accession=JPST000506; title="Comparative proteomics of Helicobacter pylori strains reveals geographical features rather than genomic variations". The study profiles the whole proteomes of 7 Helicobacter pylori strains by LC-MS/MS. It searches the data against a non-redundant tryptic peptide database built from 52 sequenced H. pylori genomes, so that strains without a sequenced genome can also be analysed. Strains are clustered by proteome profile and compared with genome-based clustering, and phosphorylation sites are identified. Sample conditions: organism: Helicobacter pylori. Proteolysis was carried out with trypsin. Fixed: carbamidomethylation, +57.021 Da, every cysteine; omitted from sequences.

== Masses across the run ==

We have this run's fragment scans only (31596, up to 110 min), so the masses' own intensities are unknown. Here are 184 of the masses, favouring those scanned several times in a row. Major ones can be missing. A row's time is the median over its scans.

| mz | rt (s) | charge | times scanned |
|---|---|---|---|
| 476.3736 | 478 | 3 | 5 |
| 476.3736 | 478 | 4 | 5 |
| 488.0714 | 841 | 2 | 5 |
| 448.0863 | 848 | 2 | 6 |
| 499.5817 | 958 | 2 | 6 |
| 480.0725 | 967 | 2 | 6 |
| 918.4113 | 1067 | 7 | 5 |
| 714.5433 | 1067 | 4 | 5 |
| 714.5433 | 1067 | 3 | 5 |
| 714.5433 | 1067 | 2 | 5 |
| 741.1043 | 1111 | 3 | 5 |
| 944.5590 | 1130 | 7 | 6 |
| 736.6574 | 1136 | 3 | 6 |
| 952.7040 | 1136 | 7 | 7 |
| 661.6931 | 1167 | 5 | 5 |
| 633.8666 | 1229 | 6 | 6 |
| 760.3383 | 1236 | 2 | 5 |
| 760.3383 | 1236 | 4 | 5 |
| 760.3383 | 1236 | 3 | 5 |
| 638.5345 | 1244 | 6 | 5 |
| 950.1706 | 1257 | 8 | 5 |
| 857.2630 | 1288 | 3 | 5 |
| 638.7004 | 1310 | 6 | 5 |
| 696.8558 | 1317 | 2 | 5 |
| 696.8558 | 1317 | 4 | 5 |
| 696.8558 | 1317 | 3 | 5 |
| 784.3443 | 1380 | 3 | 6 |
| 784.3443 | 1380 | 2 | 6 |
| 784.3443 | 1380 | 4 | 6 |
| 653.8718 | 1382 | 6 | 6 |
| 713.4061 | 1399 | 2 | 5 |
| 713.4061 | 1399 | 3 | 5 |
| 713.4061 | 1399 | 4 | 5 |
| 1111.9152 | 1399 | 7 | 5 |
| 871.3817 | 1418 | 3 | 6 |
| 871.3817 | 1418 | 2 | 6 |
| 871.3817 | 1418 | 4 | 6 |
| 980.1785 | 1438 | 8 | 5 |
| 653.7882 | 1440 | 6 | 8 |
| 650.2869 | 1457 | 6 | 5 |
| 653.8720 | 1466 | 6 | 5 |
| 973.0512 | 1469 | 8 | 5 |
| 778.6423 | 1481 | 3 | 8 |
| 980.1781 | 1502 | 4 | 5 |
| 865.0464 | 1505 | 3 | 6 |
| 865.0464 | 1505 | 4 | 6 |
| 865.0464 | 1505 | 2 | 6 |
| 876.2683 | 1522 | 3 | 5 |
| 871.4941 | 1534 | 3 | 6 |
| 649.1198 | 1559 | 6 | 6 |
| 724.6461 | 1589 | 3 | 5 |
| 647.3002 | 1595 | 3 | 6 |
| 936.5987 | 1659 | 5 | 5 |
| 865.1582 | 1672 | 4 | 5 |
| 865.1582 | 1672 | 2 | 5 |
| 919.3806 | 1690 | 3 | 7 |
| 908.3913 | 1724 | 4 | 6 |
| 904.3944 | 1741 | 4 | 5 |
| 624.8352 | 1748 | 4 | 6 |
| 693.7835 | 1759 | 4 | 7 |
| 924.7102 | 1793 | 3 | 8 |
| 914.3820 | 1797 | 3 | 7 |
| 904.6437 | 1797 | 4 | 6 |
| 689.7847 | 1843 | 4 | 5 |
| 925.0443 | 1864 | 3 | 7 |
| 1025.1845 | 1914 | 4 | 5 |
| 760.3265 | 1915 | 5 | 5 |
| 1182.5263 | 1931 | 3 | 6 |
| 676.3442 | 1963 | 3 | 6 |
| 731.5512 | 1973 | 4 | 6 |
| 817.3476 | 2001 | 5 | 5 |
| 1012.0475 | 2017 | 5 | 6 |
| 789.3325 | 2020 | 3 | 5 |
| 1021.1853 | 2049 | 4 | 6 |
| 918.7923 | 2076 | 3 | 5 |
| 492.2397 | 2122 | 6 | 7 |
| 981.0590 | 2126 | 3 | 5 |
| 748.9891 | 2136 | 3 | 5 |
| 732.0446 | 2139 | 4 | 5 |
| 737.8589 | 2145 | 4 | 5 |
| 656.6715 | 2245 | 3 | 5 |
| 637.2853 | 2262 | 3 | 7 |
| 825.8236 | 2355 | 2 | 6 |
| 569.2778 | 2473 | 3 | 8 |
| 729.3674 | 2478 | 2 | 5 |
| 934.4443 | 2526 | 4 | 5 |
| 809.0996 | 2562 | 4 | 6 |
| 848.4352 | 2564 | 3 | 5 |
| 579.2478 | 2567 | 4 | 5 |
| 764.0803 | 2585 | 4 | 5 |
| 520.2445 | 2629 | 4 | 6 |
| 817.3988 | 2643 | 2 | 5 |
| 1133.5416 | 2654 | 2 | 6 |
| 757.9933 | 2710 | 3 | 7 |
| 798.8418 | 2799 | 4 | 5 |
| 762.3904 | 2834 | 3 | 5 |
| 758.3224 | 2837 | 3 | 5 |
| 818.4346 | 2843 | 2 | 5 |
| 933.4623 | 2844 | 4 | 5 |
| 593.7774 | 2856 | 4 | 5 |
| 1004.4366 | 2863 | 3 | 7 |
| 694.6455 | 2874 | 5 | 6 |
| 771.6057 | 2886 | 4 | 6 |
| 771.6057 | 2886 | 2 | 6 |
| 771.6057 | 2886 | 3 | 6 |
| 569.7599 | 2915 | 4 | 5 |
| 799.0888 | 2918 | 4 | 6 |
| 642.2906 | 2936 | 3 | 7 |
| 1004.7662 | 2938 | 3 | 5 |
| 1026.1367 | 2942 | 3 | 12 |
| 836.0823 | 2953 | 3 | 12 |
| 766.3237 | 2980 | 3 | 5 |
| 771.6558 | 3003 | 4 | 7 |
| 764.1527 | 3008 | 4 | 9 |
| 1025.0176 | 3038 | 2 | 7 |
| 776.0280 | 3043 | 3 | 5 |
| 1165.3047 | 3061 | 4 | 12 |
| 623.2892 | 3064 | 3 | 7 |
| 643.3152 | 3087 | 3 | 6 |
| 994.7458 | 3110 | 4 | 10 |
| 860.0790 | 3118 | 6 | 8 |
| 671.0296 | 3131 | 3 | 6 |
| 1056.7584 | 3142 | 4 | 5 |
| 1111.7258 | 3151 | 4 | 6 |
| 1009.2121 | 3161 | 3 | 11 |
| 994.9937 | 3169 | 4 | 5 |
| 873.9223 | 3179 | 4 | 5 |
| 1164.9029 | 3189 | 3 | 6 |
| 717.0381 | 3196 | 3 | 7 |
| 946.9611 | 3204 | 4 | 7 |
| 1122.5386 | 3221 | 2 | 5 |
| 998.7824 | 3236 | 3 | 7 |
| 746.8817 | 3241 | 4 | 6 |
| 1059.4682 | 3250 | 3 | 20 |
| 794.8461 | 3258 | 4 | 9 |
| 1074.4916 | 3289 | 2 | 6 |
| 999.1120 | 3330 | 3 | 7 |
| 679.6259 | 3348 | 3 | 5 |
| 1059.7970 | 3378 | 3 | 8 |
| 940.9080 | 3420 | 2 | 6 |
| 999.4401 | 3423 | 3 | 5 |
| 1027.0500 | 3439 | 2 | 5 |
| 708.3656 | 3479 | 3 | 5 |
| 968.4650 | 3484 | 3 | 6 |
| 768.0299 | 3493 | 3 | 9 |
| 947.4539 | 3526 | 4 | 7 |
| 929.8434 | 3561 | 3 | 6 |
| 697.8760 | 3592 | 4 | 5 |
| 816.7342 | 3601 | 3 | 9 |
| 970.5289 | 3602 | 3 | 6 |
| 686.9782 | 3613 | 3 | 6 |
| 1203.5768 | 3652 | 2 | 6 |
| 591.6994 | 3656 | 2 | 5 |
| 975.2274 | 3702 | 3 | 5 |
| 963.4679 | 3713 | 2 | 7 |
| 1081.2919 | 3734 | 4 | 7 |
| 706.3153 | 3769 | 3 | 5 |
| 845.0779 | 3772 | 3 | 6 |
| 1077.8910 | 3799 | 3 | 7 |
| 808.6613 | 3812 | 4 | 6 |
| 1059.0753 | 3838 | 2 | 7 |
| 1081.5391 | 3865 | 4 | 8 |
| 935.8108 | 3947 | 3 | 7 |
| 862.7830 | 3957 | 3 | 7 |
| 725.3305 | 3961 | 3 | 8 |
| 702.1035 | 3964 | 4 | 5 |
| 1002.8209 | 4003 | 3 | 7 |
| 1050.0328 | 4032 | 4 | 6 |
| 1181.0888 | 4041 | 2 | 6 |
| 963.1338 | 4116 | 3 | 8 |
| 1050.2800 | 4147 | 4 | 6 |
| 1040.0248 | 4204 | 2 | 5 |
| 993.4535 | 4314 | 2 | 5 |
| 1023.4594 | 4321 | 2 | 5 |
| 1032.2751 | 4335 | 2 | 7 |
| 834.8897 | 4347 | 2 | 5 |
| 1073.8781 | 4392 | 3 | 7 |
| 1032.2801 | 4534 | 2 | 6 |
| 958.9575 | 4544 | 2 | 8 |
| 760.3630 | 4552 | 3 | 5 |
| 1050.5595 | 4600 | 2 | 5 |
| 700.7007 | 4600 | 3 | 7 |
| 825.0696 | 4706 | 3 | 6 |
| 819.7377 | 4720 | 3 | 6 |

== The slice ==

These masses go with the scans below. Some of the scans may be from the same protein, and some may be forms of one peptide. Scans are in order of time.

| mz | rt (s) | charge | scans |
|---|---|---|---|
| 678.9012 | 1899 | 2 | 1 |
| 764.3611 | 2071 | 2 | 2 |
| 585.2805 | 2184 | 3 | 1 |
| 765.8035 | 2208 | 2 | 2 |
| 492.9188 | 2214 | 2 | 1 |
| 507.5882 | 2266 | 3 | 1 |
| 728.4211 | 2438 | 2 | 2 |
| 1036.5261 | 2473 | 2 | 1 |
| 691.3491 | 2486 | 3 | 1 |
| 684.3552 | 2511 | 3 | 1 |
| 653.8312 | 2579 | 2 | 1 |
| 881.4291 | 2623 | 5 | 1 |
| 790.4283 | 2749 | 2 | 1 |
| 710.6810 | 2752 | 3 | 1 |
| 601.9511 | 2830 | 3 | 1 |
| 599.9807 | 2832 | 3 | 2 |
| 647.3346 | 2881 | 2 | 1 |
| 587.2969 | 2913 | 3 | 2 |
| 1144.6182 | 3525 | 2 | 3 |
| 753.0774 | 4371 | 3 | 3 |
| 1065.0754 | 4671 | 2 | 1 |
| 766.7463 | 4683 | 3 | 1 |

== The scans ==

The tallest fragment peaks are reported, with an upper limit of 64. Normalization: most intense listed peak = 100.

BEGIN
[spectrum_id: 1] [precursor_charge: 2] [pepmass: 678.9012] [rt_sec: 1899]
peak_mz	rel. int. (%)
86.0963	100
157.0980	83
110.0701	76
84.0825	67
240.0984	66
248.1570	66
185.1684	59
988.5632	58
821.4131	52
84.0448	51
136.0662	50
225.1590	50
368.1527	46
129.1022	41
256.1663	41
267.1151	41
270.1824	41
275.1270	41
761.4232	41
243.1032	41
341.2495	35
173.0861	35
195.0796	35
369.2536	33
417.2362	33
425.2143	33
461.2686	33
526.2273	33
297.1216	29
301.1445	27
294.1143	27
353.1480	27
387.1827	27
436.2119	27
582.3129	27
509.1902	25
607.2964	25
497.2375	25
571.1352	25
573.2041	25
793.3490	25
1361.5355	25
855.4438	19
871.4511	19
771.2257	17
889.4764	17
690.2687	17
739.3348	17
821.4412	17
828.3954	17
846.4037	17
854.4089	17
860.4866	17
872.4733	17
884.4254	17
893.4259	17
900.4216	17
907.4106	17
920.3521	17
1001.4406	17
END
Best candidate: GVLVVQTAQNVTK [99%]
Protein: Large ribosomal subunit protein uL23 (rplW, P66119)
Ions assigned: 86.0963 [imm. L/I], 157.0980 [b2], 84.0825 [imm. K-NH3], 248.1570 [y2], 988.5632 [y9], 84.0448 [imm. Q-NH3], 129.1022 [a2], 270.1824 [b3], 761.4232 [y7], 369.2536 [b4], 461.2686 [y4], 871.4511 [y8-H2O], 889.4764 [y8], 872.4733 [y8-NH3]

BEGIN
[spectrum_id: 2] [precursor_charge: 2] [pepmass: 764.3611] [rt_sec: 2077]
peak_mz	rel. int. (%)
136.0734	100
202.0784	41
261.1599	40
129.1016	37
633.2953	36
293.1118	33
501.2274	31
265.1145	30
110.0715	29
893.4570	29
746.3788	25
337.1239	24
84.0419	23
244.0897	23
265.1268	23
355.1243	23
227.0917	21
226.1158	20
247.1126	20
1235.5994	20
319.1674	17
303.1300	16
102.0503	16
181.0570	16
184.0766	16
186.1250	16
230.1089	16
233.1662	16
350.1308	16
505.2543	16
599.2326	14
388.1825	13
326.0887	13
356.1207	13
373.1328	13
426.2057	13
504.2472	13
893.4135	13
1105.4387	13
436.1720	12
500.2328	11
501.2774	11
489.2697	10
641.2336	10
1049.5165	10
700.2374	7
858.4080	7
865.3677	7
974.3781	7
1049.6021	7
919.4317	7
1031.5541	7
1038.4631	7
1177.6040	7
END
Best candidate: YEGEGVFLDQENK [99%]
Protein: Cytosol aminopeptidase (pepA, O25294)
Ions assigned: 136.0734 [imm. Y], 261.1599 [y2], 129.1016 [y1-H2O], 633.2953 [y5], 293.1118 [b2], 501.2274 [y4-NH3], 265.1145 [a2], 893.4570 [y7], 746.3788 [y6], 1235.5994 [y11], 350.1308 [b3], 504.2472 [int FLDQ], 500.2328 [y4-H2O], 1049.5165 [y9], 1031.5541 [y9-H2O]

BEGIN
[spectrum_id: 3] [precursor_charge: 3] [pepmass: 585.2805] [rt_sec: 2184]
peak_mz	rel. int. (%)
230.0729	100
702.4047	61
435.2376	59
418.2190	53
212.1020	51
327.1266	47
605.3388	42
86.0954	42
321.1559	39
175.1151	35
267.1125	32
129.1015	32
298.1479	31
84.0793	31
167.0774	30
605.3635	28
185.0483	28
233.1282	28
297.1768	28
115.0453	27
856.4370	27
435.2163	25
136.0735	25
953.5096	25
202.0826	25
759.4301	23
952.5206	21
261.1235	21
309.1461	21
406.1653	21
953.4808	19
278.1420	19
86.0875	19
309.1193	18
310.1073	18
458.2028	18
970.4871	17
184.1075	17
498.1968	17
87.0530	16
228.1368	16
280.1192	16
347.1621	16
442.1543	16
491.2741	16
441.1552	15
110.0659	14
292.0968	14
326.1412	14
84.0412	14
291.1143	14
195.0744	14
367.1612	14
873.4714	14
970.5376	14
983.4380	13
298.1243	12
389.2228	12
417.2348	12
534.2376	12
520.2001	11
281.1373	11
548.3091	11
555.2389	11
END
Best candidate: NN[+0.9840]IDPNDPNGPGLPYR [70%]; or N[+0.9840]NIDPNDPNGPGLPYR [30%]
Protein: TonB-dependent receptor (F7218_02900, A0A7K1P045)
Ions assigned under the best match: 230.0729 [b2], 702.4047 [y6], 435.2376 [y3], 418.2190 [y3-NH3], 212.1020 [int PN], 327.1266 [int DPN], 605.3388 [y5], 86.0954 [imm. L/I], 321.1559 [y2-NH3], 175.1151 [y1], 233.1282 [int PY-CO], 856.4370 [y8-NH3], 136.0735 [imm. Y], 202.0826 [a2], 759.4301 [y7], 261.1235 [int PY], 953.4808 [y9-NH3], 458.2028 [b4], 970.4871 [y9], 184.1075 [int PN-CO], 87.0530 [a1], 442.1543 [int DPND], 441.1552 [b4-NH3], 326.1412 [b3-NH3], 873.4714 [y8], 548.3091 [y4], 555.2389 [b5]

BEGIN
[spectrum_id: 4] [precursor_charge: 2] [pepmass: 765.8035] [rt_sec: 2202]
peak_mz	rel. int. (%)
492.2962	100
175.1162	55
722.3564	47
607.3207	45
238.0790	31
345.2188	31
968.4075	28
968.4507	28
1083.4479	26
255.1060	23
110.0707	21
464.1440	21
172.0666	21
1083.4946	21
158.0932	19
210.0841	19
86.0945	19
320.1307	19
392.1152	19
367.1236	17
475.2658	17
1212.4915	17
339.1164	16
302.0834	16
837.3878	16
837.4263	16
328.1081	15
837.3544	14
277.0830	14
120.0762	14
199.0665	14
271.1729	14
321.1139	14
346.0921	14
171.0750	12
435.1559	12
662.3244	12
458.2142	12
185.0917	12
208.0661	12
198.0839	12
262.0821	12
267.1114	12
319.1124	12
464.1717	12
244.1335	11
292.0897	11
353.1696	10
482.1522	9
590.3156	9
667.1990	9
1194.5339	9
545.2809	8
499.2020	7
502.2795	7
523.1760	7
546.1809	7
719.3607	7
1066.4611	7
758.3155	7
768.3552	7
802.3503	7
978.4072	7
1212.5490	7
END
Best candidate: GNM[+15.9949]EDMDDDFGLR [99%]
Protein: DUF1104 domain-containing protein (F7218_05370, A0A7K1P0Q4)
Ions assigned: 492.2962 [y4], 175.1162 [y1], 722.3564 [y6], 607.3207 [y5], 345.2188 [y3], 968.4075 [y8], 1083.4479 [y9], 255.1060 [b3-CH4SO], 172.0666 [b2], 158.0932 [y1-NH3], 86.0945 [imm. L/I], 320.1307 [int DFG], 392.1152 [int M[+15.9949]ED], 475.2658 [y4-NH3], 1212.4915 [y10], 302.0834 [b3-NH3], 837.3878 [y7], 277.0830 [int M[+15.9949]E], 271.1729 [y2-NH3], 346.0921 [int DDD], 435.1559 [int DDFG], 262.0821 [int NM[+15.9949]], 319.1124 [b3], 353.1696 [y6-NH3++], 590.3156 [y5-NH3], 1066.4611 [y9-NH3]

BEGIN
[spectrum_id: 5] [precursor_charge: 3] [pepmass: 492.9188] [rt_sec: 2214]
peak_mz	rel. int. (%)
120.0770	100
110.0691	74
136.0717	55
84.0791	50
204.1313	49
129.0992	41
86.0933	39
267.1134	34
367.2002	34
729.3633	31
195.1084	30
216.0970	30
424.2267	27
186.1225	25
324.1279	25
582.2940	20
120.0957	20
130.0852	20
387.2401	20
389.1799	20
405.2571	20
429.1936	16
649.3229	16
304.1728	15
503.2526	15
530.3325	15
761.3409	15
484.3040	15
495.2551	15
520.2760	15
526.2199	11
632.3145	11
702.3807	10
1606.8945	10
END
Best candidate: KYIDEVFSAGYGK [99%]
Protein: a variant or close relative of NAD(P)H-dependent oxidoreductase (F7218_07480, A0A5M8VN75)
Ions assigned: 84.0791 [imm. K-NH3], 204.1313 [y2], 367.2002 [y3], 729.3633 [y7], 216.0970 [int SAG], 424.2267 [y4], 186.1225 [y2-H2O], 582.2940 [y6], 130.0852 [y1-NH3], 387.2401 [b3-H2O], 405.2571 [b3], 649.3229 [b5], 503.2526 [b4-NH3], 495.2551 [y5], 520.2760 [b4], 632.3145 [b5-NH3]

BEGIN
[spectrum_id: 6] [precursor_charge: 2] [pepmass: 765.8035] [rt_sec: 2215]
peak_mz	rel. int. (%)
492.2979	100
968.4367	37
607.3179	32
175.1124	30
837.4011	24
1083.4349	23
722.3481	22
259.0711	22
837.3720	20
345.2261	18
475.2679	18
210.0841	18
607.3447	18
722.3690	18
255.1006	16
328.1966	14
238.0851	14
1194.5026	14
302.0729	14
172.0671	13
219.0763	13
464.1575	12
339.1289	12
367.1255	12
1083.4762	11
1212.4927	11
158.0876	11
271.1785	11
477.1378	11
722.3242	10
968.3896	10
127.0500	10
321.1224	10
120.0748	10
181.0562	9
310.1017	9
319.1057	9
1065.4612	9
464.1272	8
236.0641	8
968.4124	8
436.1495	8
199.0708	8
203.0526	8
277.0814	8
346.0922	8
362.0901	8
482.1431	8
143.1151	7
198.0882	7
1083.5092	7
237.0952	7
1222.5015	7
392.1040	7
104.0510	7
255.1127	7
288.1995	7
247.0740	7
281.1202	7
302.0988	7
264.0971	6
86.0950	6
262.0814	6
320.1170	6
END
The same precursor as scan 4 and at about the same time. The peaks in common include that scan's y3, y4, y5, y6, y7, y8, y9 and y10.
Best candidate: GNM[+15.9949]EDMDDDFGLR [99%]
Protein: DUF1104 domain-containing protein (F7218_05370, A0A7K1P0Q4)
Ions assigned: 492.2979 [y4], 607.3179 [y5], 175.1124 [y1], 1083.4349 [y9], 722.3481 [y6], 259.0711 [int M[+15.9949]E-H2O], 837.3720 [y7], 345.2261 [y3], 475.2679 [y4-NH3], 328.1966 [y3-NH3], 1194.5026 [y10-H2O], 302.0729 [b3-NH3], 172.0671 [b2], 219.0763 [int DM-CO], 1212.4927 [y10], 158.0876 [y1-NH3], 271.1785 [y2-NH3], 319.1057 [b3], 1065.4612 [y9-H2O], 968.4124 [y8], 277.0814 [int M[+15.9949]E], 346.0922 [int DDD], 104.0510 [imm. M], 255.1127 [b3-CH4SO], 288.1995 [y2], 247.0740 [int DM], 86.0950 [imm. L/I], 262.0814 [int NM[+15.9949]]

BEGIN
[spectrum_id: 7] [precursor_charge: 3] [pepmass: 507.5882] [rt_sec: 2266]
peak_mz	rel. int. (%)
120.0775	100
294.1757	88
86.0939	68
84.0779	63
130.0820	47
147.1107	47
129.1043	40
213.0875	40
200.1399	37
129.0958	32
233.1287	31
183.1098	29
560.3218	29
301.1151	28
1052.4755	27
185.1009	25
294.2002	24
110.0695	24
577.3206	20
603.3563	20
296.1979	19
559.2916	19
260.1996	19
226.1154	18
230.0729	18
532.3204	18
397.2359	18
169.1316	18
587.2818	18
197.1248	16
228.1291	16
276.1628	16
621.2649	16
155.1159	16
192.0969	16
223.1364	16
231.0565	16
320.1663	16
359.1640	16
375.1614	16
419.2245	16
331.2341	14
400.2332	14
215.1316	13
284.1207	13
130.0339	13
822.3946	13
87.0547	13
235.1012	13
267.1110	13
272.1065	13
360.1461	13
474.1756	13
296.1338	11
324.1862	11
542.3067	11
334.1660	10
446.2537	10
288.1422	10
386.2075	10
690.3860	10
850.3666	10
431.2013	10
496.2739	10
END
Best candidate: NLLKDDDFNDALK [95%]
Protein: a variant or close relative of Threonine synthase (thrC, O24924)
Ions assigned: 86.0939 [imm. L/I], 84.0779 [imm. K-NH3], 130.0820 [y1-NH3], 147.1107 [y1], 129.1043 [y1-H2O], 200.1399 [a2], 560.3218 [y5], 301.1151 [int NDA], 1052.4755 [y9], 260.1996 [y2], 228.1291 [b2], 331.2341 [y3], 822.3946 [y7], 87.0547 [a1], 474.1756 [int KDDD], 324.1862 [b3-NH3], 542.3067 [y5-H2O], 446.2537 [y4]

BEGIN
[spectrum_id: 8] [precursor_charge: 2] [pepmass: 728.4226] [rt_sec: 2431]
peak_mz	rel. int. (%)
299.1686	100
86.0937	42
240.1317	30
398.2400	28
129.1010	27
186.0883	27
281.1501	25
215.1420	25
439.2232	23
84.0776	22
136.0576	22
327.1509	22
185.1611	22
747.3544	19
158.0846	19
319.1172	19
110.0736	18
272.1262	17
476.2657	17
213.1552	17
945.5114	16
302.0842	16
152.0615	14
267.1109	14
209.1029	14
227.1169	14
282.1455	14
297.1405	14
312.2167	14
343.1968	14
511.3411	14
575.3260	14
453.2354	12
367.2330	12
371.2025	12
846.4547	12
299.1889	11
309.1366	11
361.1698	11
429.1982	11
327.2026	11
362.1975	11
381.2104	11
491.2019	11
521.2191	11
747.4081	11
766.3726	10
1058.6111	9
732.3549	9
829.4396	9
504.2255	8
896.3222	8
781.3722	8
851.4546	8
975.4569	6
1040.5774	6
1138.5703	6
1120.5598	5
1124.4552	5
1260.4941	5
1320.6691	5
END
Best candidate: NAIVLVVGDVNSQK [99%]
Protein: Zinc protease PqqE (pqqE, O25656)
Ions assigned: 299.1686 [b3], 86.0937 [imm. L/I], 398.2400 [b4], 129.1010 [y1-H2O], 186.0883 [b2], 281.1501 [b3-H2O], 747.3544 [y7], 272.1262 [int VGD], 476.2657 [y4], 945.5114 [y9], 282.1455 [b3-NH3], 511.3411 [b5], 575.3260 [y5], 846.4547 [y8], 362.1975 [y3], 381.2104 [b4-NH3], 1058.6111 [y10], 829.4396 [y8-NH3], 1040.5774 [y10-H2O]

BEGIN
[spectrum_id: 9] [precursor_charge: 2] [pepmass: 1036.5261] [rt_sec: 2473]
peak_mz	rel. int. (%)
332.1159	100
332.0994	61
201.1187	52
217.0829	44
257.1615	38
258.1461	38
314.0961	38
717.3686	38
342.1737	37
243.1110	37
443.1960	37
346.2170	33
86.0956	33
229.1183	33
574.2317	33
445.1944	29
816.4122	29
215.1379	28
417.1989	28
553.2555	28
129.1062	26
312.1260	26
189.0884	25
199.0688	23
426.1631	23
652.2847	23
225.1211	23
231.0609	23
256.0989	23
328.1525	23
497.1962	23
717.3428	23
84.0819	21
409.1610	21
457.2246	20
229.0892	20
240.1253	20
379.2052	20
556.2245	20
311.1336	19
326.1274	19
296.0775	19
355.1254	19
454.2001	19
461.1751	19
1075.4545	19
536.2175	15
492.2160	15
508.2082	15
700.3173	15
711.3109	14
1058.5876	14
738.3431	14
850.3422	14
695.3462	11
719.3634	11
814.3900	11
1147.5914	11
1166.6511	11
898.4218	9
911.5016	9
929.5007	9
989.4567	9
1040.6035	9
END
Best candidate: TDDLELNNVEIVNQEAQK [99%]
Protein: LPP20 lipofamily protein (BCM300_01409, A0A238GWW8)
Ions assigned: 332.1159 [b3], 217.0829 [b2], 257.1615 [y2-H2O], 258.1461 [y2-NH3], 314.0961 [b3-H2O], 342.1737 [int LNN], 346.2170 [y3], 86.0956 [imm. L/I], 574.2317 [b5], 445.1944 [b4], 816.4122 [y7], 417.1989 [a4], 189.0884 [a2], 199.0688 [b2-H2O], 717.3428 [y6], 84.0819 [imm. K-NH3], 457.2246 [y4-H2O], 556.2245 [b5-H2O], 700.3173 [y6-NH3], 1058.5876 [y9], 814.3900 [y14++], 911.5016 [y8-H2O], 929.5007 [y8]

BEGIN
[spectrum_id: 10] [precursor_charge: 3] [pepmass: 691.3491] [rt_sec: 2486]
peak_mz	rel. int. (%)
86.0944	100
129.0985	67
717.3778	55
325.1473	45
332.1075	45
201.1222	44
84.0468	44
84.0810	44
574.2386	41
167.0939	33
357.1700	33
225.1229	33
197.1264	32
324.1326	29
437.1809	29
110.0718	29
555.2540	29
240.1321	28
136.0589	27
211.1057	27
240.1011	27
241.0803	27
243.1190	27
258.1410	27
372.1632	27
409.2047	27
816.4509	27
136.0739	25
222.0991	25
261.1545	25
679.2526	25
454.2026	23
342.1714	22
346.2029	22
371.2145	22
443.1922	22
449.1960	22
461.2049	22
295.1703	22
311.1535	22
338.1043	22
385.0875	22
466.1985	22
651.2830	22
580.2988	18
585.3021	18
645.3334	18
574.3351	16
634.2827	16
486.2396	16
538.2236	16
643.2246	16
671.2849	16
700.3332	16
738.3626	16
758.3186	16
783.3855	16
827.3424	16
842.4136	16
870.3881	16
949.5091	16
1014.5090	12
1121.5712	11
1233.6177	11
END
Best candidate: TDDLELNNVEIVNQEAQK [90%]
Protein: LPP20 lipofamily protein (BCM300_01409, A0A238GWW8)
Ions assigned: 86.0944 [imm. L/I], 717.3778 [y6], 332.1075 [b3], 84.0468 [imm. E-H2O], 84.0810 [imm. K-NH3], 574.2386 [b5], 258.1410 [y2-NH3], 372.1632 [int NQE], 816.4509 [y7], 346.2029 [y3], 443.1922 [int NQEA], 585.3021 [y5-H2O], 700.3332 [y6-NH3], 783.3855 [b7-H2O], 1014.5090 [b9]

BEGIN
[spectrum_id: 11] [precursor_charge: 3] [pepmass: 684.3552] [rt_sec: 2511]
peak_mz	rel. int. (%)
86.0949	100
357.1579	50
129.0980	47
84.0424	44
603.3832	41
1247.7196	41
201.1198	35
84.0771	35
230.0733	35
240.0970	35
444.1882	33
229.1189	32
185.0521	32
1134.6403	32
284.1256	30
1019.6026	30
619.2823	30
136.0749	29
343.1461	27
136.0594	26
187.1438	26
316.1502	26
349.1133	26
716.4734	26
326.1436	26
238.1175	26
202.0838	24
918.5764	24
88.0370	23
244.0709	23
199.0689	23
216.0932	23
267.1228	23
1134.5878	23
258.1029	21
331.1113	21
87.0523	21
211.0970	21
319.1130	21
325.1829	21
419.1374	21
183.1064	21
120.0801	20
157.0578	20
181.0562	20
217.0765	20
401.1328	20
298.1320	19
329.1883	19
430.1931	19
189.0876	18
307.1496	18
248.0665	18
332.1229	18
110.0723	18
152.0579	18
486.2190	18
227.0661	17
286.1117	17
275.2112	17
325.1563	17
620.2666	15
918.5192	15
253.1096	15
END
Best candidate: NDLSCTIIDTSDISQIKK [99%]
Protein: a variant or close relative of Cystathionine gamma-synthase (metB, Q9ZMW7)
Ions assigned: 86.0949 [imm. L/I], 84.0424 [imm. Q-NH3], 603.3832 [y5], 1247.7196 [y11], 230.0733 [b2], 1019.6026 [y9], 316.1502 [int DLS], 349.1133 [int SCT], 716.4734 [y6], 326.1436 [b3-NH3], 202.0838 [a2], 88.0370 [imm. D], 1134.5878 [y10], 331.1113 [int SCT-H2O], 87.0523 [a1], 419.1374 [int DTSD], 329.1883 [int ISQ], 430.1931 [b4], 275.2112 [y2], 325.1563 [b3-H2O], 918.5192 [y8]

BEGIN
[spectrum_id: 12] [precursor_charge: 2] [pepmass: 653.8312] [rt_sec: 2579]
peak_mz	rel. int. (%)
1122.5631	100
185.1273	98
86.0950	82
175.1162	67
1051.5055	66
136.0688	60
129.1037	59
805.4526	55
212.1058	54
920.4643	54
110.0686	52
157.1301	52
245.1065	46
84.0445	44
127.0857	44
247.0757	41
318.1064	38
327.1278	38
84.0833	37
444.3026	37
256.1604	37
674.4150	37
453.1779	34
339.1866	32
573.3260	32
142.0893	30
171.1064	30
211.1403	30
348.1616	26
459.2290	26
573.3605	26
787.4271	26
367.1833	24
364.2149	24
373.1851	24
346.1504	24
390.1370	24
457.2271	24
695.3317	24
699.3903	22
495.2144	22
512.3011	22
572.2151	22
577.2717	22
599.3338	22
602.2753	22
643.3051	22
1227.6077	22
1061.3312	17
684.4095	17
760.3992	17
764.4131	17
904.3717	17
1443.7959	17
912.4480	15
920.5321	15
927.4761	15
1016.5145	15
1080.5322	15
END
Best candidate: AIAMDMTEGLVR [99%]
Protein: ATP synthase subunit beta (atpD, Q9ZK81)
Ions assigned: 1122.5631 [y10], 185.1273 [b2], 86.0950 [imm. L/I], 175.1162 [y1], 1051.5055 [y9], 805.4526 [y7], 920.4643 [y8], 157.1301 [a2], 84.0445 [imm. E-H2O], 444.3026 [y4], 256.1604 [b3], 674.4150 [y6], 573.3260 [y5], 787.4271 [y7-H2O]

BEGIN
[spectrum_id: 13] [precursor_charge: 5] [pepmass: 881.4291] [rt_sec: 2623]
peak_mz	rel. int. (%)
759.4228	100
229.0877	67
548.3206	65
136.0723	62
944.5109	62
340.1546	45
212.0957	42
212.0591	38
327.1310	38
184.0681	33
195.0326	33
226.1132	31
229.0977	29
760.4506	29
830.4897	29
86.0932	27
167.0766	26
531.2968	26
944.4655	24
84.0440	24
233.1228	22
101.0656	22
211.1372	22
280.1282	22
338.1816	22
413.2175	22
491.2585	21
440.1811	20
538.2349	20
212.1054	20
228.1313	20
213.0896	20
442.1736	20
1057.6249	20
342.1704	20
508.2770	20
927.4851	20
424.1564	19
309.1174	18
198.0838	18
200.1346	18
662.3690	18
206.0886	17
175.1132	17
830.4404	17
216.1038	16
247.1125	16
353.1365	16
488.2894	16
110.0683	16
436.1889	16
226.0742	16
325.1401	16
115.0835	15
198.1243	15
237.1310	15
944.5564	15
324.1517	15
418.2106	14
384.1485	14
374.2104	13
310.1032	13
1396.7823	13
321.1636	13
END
Best candidate: NNIDPNDPNGPGLPYRHYYTDQSSQYPQNLNAPNPLYR [90%]
Protein: TonB-dependent receptor (F7218_02900, A0A7K1P045)
Ions assigned: 759.4228 [y6], 548.3206 [y4], 944.5109 [y8], 212.0591 [b2-NH3], 327.1310 [int DPN], 229.0977 [b2], 531.2968 [y4-NH3], 84.0440 [imm. Q-NH3], 338.1816 [y2], 413.2175 [int NLNA], 440.1811 [b4-NH3], 538.2349 [int PNDPN], 212.1054 [int GPG], 1057.6249 [y9], 342.1704 [b3], 927.4851 [y8-NH3], 662.3690 [y5], 175.1132 [y1], 830.4404 [y7], 325.1401 [b3-NH3], 384.1485 [int DPNG], 374.2104 [int LPY], 1396.7823 [y12], 321.1636 [y2-NH3]

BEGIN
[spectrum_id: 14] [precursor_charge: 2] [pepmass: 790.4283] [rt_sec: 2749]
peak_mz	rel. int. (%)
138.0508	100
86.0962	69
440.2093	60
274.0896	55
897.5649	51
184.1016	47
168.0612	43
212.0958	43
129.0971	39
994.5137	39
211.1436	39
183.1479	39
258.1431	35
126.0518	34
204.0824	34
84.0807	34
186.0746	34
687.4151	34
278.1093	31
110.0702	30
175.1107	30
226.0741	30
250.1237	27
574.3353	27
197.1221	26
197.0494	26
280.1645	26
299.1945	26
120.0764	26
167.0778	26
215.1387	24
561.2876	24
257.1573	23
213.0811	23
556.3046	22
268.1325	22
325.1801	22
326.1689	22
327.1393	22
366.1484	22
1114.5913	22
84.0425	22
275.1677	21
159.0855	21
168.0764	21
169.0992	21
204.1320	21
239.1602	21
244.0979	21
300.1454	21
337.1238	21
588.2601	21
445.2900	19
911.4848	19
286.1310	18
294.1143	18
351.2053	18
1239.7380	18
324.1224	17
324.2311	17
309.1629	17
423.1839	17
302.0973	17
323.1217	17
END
Best candidate: ENPNLDPILEGIQK [50%]; or ENPNLDPILEGLQK [50%]
Protein: carbonic anhydrase (B0X41_06395, A0AB36KE54)
Ions assigned under the best match: 86.0962 [imm. L/I], 897.5649 [y8], 258.1431 [y2-NH3], 84.0807 [imm. K-NH3], 687.4151 [y6], 574.3353 [y5], 556.3046 [y5-H2O], 275.1677 [y2], 244.0979 [b2], 445.2900 [y4], 1239.7380 [y11], 324.1224 [b3-NH3]

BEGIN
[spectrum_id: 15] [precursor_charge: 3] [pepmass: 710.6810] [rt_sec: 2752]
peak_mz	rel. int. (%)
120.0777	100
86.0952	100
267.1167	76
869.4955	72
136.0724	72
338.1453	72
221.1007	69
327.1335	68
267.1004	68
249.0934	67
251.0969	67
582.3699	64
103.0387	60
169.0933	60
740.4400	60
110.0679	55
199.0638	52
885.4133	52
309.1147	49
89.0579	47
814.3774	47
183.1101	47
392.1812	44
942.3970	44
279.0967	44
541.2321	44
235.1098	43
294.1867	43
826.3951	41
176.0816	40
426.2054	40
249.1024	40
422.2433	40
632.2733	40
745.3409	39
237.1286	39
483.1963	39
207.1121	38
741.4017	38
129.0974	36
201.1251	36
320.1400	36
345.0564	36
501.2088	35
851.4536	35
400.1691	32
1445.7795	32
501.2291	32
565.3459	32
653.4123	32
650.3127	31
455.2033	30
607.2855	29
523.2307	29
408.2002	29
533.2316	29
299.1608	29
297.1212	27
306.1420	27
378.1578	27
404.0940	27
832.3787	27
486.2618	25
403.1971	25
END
Best candidate: EHAYMLSAFIESAPRT[+79.9663]VK [95%]
Protein: LTA synthase family protein (HG562_04010, A0AAE7TQY0)
Ions assigned: 86.0952 [imm. L/I], 267.1167 [b2], 869.4955 [y8-H3PO4], 338.1453 [b3], 582.3699 [y5-H3PO4], 740.4400 [y7-H3PO4], 885.4133 [b8-H2O], 814.3774 [b7-H2O], 249.1024 [b2-H2O], 632.2733 [b5], 745.3409 [b6], 483.1963 [b4-H2O], 741.4017 [y13-NH3++], 320.1400 [b3-H2O], 501.2088 [b4], 565.3459 [y10-H3PO4++], 653.4123 [y6-H3PO4], 408.2002 [int YML], 832.3787 [b7]

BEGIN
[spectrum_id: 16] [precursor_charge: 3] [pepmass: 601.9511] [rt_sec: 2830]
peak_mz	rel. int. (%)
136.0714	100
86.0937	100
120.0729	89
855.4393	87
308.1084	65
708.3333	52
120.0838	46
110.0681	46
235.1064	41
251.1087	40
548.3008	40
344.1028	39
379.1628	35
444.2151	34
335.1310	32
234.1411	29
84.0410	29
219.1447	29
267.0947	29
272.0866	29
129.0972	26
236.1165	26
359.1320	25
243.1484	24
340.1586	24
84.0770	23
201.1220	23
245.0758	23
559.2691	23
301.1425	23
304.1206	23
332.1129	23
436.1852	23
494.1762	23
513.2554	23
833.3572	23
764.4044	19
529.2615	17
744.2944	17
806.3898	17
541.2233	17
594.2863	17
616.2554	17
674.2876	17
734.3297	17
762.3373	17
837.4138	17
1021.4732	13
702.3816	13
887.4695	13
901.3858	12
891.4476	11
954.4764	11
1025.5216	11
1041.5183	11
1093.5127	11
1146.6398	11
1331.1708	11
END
Best candidate: DENLGSYAVFCNSLSK [99%]
Protein: 2,3,4,5-tetrahydropyridine-2,6-dicarboxylate N-succinyltransferase (dapD, O25343)
Ions assigned: 86.0937 [imm. L/I], 708.3333 [y6], 548.3008 [y5], 379.1628 [int GSYA], 234.1411 [y2], 245.0758 [b2], 513.2554 [y9++], 616.2554 [b6], 954.4764 [y8], 1025.5216 [y9]

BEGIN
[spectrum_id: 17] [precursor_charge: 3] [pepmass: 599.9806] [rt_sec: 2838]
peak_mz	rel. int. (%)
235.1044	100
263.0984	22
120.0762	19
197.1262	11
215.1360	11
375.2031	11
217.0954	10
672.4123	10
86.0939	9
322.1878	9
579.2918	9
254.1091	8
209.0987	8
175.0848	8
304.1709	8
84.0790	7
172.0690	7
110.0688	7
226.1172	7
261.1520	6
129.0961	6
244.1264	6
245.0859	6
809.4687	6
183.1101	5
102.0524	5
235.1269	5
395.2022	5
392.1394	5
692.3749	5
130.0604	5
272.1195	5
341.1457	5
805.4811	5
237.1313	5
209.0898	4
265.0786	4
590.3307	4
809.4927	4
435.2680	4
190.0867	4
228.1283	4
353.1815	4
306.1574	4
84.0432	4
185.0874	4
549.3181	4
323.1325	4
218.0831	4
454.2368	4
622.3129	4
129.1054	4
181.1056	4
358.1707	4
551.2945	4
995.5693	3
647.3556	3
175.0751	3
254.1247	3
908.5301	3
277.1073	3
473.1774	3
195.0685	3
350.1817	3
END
Best candidate: DFELNPSSVHALINNK [99%]
Protein: Purine-nucleoside phosphorylase (HK440_02740, A0AAE7ASV4)
Ions assigned: 235.1044 [a2], 263.0984 [b2], 375.2031 [y3], 672.4123 [y6], 86.0939 [imm. L/I], 322.1878 [int HAL], 579.2918 [int PSSVHA], 84.0790 [imm. K-NH3], 110.0688 [imm. H], 261.1520 [y2], 244.1264 [y2-NH3], 245.0859 [b2-H2O], 809.4687 [y7], 102.0524 [imm. E], 395.2022 [int SVHA], 392.1394 [b3], 237.1313 [int VH], 590.3307 [y11++], 435.2680 [int HALI], 84.0432 [imm. E-H2O], 454.2368 [int ELNP], 129.1054 [y1-H2O], 358.1707 [y3-NH3], 995.5693 [y9], 647.3556 [y12++], 175.0751 [int SS], 908.5301 [y8]

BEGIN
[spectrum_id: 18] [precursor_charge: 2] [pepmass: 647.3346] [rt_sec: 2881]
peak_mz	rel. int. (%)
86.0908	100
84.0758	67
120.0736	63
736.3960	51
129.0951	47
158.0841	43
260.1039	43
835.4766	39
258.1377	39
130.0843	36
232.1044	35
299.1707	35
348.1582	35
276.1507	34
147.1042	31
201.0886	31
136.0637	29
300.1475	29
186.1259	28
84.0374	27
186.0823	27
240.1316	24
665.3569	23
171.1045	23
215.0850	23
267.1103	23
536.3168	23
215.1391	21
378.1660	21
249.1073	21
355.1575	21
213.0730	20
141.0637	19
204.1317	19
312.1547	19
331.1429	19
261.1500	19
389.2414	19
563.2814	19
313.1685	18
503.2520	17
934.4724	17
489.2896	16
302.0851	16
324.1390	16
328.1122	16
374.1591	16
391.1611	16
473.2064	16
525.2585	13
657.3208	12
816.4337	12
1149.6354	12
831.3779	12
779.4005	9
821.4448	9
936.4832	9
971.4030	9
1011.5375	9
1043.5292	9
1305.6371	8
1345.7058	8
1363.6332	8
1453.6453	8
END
Best candidate: NALCVAEFLEK [99%]
Protein: Cystathionine gamma-synthase (metB, Q9ZMW7)
Ions assigned: 736.3960 [y6], 835.4766 [y7], 258.1377 [y2-H2O], 130.0843 [y1-NH3], 299.1707 [b3], 348.1582 [int AEF], 276.1507 [y2], 186.0823 [b2], 665.3569 [y5], 536.3168 [y4], 331.1429 [int CVA], 389.2414 [y3]

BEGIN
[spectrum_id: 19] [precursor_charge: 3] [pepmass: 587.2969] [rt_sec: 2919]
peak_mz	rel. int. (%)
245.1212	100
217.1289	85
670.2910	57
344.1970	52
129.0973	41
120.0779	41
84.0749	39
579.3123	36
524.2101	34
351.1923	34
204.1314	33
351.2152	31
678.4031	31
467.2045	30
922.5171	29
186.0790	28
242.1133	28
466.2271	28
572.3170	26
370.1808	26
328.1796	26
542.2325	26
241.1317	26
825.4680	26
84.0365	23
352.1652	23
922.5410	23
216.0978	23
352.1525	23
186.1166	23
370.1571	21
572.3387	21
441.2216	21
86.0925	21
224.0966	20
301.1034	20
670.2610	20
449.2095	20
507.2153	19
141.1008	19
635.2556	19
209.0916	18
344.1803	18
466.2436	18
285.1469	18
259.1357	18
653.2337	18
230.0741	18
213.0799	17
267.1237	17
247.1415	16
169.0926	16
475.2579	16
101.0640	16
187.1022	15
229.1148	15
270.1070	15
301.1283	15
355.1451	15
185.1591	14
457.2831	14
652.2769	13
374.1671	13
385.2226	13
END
Best candidate: ANDPGSQPAPFVIDFGK [99%]
Protein: TonB-dependent receptor (F7218_02900, A0A7K1P045)
Ions assigned: 670.2910 [b7], 344.1970 [int PFV], 120.0779 [imm. F], 579.3123 [y5], 524.2101 [b6-H2O], 351.1923 [y3], 204.1314 [y2], 678.4031 [y6], 922.5171 [y8], 242.1133 [int PGS], 466.2271 [y4], 572.3170 [int PFVID], 370.1808 [int PGSQ], 542.2325 [b6], 825.4680 [y7], 301.1034 [b3], 449.2095 [y4-NH3], 653.2337 [b7-NH3], 475.2579 [int FVID], 187.1022 [y2-NH3], 270.1070 [int DPG], 457.2831 [int PFVI], 652.2769 [b7-H2O]

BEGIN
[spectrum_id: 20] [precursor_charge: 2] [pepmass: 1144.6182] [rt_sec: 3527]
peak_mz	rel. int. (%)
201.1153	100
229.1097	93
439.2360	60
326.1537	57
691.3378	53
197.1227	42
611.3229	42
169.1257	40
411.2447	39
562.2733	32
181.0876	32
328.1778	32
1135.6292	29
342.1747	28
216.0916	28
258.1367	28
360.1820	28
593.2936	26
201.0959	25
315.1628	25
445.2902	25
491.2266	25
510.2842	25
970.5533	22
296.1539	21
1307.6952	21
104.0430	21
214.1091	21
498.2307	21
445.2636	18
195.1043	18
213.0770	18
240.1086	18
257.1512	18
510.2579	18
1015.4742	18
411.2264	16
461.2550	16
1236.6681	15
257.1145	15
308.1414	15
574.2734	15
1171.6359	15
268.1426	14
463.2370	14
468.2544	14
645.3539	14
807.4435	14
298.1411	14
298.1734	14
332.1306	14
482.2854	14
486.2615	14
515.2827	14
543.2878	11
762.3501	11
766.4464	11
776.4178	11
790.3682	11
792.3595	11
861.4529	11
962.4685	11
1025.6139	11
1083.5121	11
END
Best candidate: DLVNTPPMIATPVYMAEVAQK [90%]
Protein: a variant or close relative of Cytosol aminopeptidase (pepA, O25294)
Ions assigned: 229.1097 [b2], 328.1778 [b3], 1135.6292 [y10], 258.1367 [y2-NH3], 445.2902 [y4], 1307.6952 [y12], 1236.6681 [y11], 645.3539 [y6], 543.2878 [b5], 776.4178 [y7]

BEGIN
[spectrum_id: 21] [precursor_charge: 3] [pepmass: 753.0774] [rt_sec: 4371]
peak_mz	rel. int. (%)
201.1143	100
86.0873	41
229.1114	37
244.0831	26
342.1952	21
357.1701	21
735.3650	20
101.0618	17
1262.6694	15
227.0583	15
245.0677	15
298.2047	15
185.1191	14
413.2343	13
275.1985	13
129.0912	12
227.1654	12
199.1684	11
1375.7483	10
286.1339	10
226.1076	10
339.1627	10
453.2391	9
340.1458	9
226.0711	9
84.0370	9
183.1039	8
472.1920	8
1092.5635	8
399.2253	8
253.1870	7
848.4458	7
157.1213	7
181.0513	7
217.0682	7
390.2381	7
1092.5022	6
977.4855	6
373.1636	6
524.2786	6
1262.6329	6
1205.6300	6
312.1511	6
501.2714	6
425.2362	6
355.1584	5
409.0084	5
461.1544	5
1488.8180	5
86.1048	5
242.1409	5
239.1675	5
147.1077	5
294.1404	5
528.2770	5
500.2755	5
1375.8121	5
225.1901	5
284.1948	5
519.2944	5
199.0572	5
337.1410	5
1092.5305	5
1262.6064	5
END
Best candidate: DLQDIIAILGLDELSEEDKK [99%]
Protein: ATP synthase subunit beta (atpD, Q9ZK81)
Ions assigned: 229.1114 [b2], 357.1701 [b3], 735.3650 [y6], 1262.6694 [b12-H2O], 275.1985 [y2], 1375.7483 [y12], 339.1627 [b3-H2O], 340.1458 [b3-NH3], 472.1920 [b4], 399.2253 [int LGLD], 848.4458 [y7], 390.2381 [y3], 1092.5022 [y9], 977.4855 [y8], 1205.6300 [y10], 501.2714 [y4-H2O], 461.1544 [int SEED], 1488.8180 [y13], 147.1077 [y1], 284.1948 [int ILG], 519.2944 [y4], 1262.6064 [y11]

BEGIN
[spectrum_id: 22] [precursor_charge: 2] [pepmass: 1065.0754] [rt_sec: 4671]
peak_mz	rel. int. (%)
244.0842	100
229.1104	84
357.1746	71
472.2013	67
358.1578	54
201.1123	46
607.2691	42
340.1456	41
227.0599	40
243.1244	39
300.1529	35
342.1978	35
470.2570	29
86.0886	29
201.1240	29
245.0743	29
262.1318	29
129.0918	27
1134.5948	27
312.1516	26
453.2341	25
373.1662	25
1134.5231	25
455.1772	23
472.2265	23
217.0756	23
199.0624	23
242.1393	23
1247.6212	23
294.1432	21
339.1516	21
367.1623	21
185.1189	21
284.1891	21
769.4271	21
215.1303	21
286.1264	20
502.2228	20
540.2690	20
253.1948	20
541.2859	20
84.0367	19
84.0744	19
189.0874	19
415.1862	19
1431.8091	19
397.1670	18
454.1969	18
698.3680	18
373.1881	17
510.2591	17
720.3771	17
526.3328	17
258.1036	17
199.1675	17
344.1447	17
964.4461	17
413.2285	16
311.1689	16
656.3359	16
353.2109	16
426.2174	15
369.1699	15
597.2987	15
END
Relative to scan 21, this peptide measures about 128.07 Da lighter. The peaks in common include scan 21's b2, b3 and b4. Shifted by that mass: that scan's y9 to 964.4461 (y8 here), y11 to 1134.5231 (y10 here).
Best candidate: DLQDIIAILGLDELSEEDK [99%]
Protein: ATP synthase subunit beta (atpD, Q9ZK81)
Ions assigned: 229.1104 [b2], 357.1746 [b3], 472.2013 [b4], 358.1578 [int LDE], 607.2691 [y5], 340.1456 [b3-NH3], 342.1978 [int DII], 470.2570 [int LQDI], 201.1240 [a2], 262.1318 [y2], 373.1662 [y3-H2O], 1134.5231 [y10], 455.1772 [b4-NH3], 1247.6212 [y11], 769.4271 [b7], 502.2228 [y4-H2O], 415.1862 [int GLDE], 454.1969 [b4-H2O], 698.3680 [b6], 964.4461 [y8]

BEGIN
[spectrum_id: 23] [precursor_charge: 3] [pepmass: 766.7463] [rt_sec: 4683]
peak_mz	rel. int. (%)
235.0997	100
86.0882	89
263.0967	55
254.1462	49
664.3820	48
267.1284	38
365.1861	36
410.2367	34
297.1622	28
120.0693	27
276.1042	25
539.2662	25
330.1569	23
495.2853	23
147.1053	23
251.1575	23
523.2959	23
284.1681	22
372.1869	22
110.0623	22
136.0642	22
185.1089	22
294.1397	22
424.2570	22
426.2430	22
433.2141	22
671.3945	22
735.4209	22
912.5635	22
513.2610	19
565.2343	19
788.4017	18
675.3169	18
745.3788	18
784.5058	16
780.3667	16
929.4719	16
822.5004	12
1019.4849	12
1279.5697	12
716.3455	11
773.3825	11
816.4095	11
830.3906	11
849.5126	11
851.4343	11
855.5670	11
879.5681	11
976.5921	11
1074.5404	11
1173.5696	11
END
Best candidate: DFLGM[+15.9949]SLASVTAIGAIASLVAM[+15.9949]K [90%]
Protein: Ubiquinol cytochrome C oxidoreductase (AA973_06480, A0A1A9HCZ4)
Ions assigned: 235.0997 [a2], 263.0967 [b2], 664.3820 [y6], 365.1861 [y3], 294.1397 [y2], 433.2141 [b4], 735.4209 [y7], 912.5635 [y10-CH4SO], 784.5058 [y8-CH4SO], 780.3667 [b7], 1019.4849 [b10-H2O], 851.4343 [b8], 976.5921 [y10]

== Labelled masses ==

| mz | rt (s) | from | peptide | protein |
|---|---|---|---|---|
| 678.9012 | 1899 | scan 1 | GVLVVQTAQNVTK | rplW |
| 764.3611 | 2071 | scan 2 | YEGEGVFLDQENK | pepA |
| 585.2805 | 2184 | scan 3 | NN[+0.9840]IDPNDPNGPGLPYR (site uncertain) | TonB-dependent receptor (A0A7K1P045) |
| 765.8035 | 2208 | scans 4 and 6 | GNM[+15.9949]EDMDDDFGLR | DUF1104 domain-containing protein (A0A7K1P0Q4) |
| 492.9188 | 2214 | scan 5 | KYIDEVFSAGYGK | a variant or close relative of NAD(P)H-dependent oxidoreductase (A0A5M8VN75) |
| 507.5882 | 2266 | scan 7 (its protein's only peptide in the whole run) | NLLKDDDFNDALK | a variant or close relative of thrC (rests on one peptide) |
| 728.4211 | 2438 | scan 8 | NAIVLVVGDVNSQK | pqqE |
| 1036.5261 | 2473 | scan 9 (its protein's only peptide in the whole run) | TDDLELNNVEIVNQEAQK | LPP20 lipofamily protein (A0A238GWW8) (rests on one peptide) |
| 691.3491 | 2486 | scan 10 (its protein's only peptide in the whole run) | TDDLELNNVEIVNQEAQK | LPP20 lipofamily protein (A0A238GWW8) (rests on one peptide) |
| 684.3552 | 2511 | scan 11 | NDLSCTIIDTSDISQIKK | a variant or close relative of metB |
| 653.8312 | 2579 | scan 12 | AIAMDMTEGLVR | atpD |
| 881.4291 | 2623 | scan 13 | NNIDPNDPNGPGLPYRHYYTDQSSQYPQNLNAPNPLYR | TonB-dependent receptor (A0A7K1P045) |
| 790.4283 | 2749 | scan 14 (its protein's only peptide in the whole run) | ENPNLDPILEGIQK (I or L uncertain) | carbonic anhydrase (A0AB36KE54) (rests on one peptide) |
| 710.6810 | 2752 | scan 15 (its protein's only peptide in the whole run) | EHAYMLSAFIESAPRT[+79.9663]VK | LTA synthase family protein (A0AAE7TQY0) (rests on one peptide) |
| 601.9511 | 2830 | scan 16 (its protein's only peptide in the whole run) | DENLGSYAVFCNSLSK | dapD (rests on one peptide) |
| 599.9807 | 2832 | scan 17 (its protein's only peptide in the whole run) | DFELNPSSVHALINNK | Purine-nucleoside phosphorylase (A0AAE7ASV4) (rests on one peptide) |
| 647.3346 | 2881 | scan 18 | NALCVAEFLEK | metB |
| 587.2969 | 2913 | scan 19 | ANDPGSQPAPFVIDFGK | TonB-dependent receptor (A0A7K1P045) |
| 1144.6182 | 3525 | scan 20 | DLVNTPPMIATPVYMAEVAQK | a variant or close relative of pepA |
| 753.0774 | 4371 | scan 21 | DLQDIIAILGLDELSEEDKK | atpD |
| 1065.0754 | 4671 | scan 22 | DLQDIIAILGLDELSEEDK | atpD |
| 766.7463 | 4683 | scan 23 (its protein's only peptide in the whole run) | DFLGM[+15.9949]SLASVTAIGAIASLVAM[+15.9949]K | Ubiquinol cytochrome C oxidoreductase (A0A1A9HCZ4) (rests on one peptide) |

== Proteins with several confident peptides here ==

- Scans 2 and 20: 2 peptides of Cytosol aminopeptidase (pepA, O25294) or of its close relatives.
- Scans 3, 13 and 19: 3 peptides of TonB-dependent receptor (F7218_02900, A0A7K1P045). These scans cover residues 276-292 and 495-532 of its 863 residues.
- Scans 11 and 18: 2 peptides of Cystathionine gamma-synthase (metB, Q9ZMW7) or of its close relatives.
- Scans 12, 21 and 22: 3 peptides of ATP synthase subunit beta (atpD, Q9ZK81). These scans cover residues 59-70 and 376-395 of its 469 residues.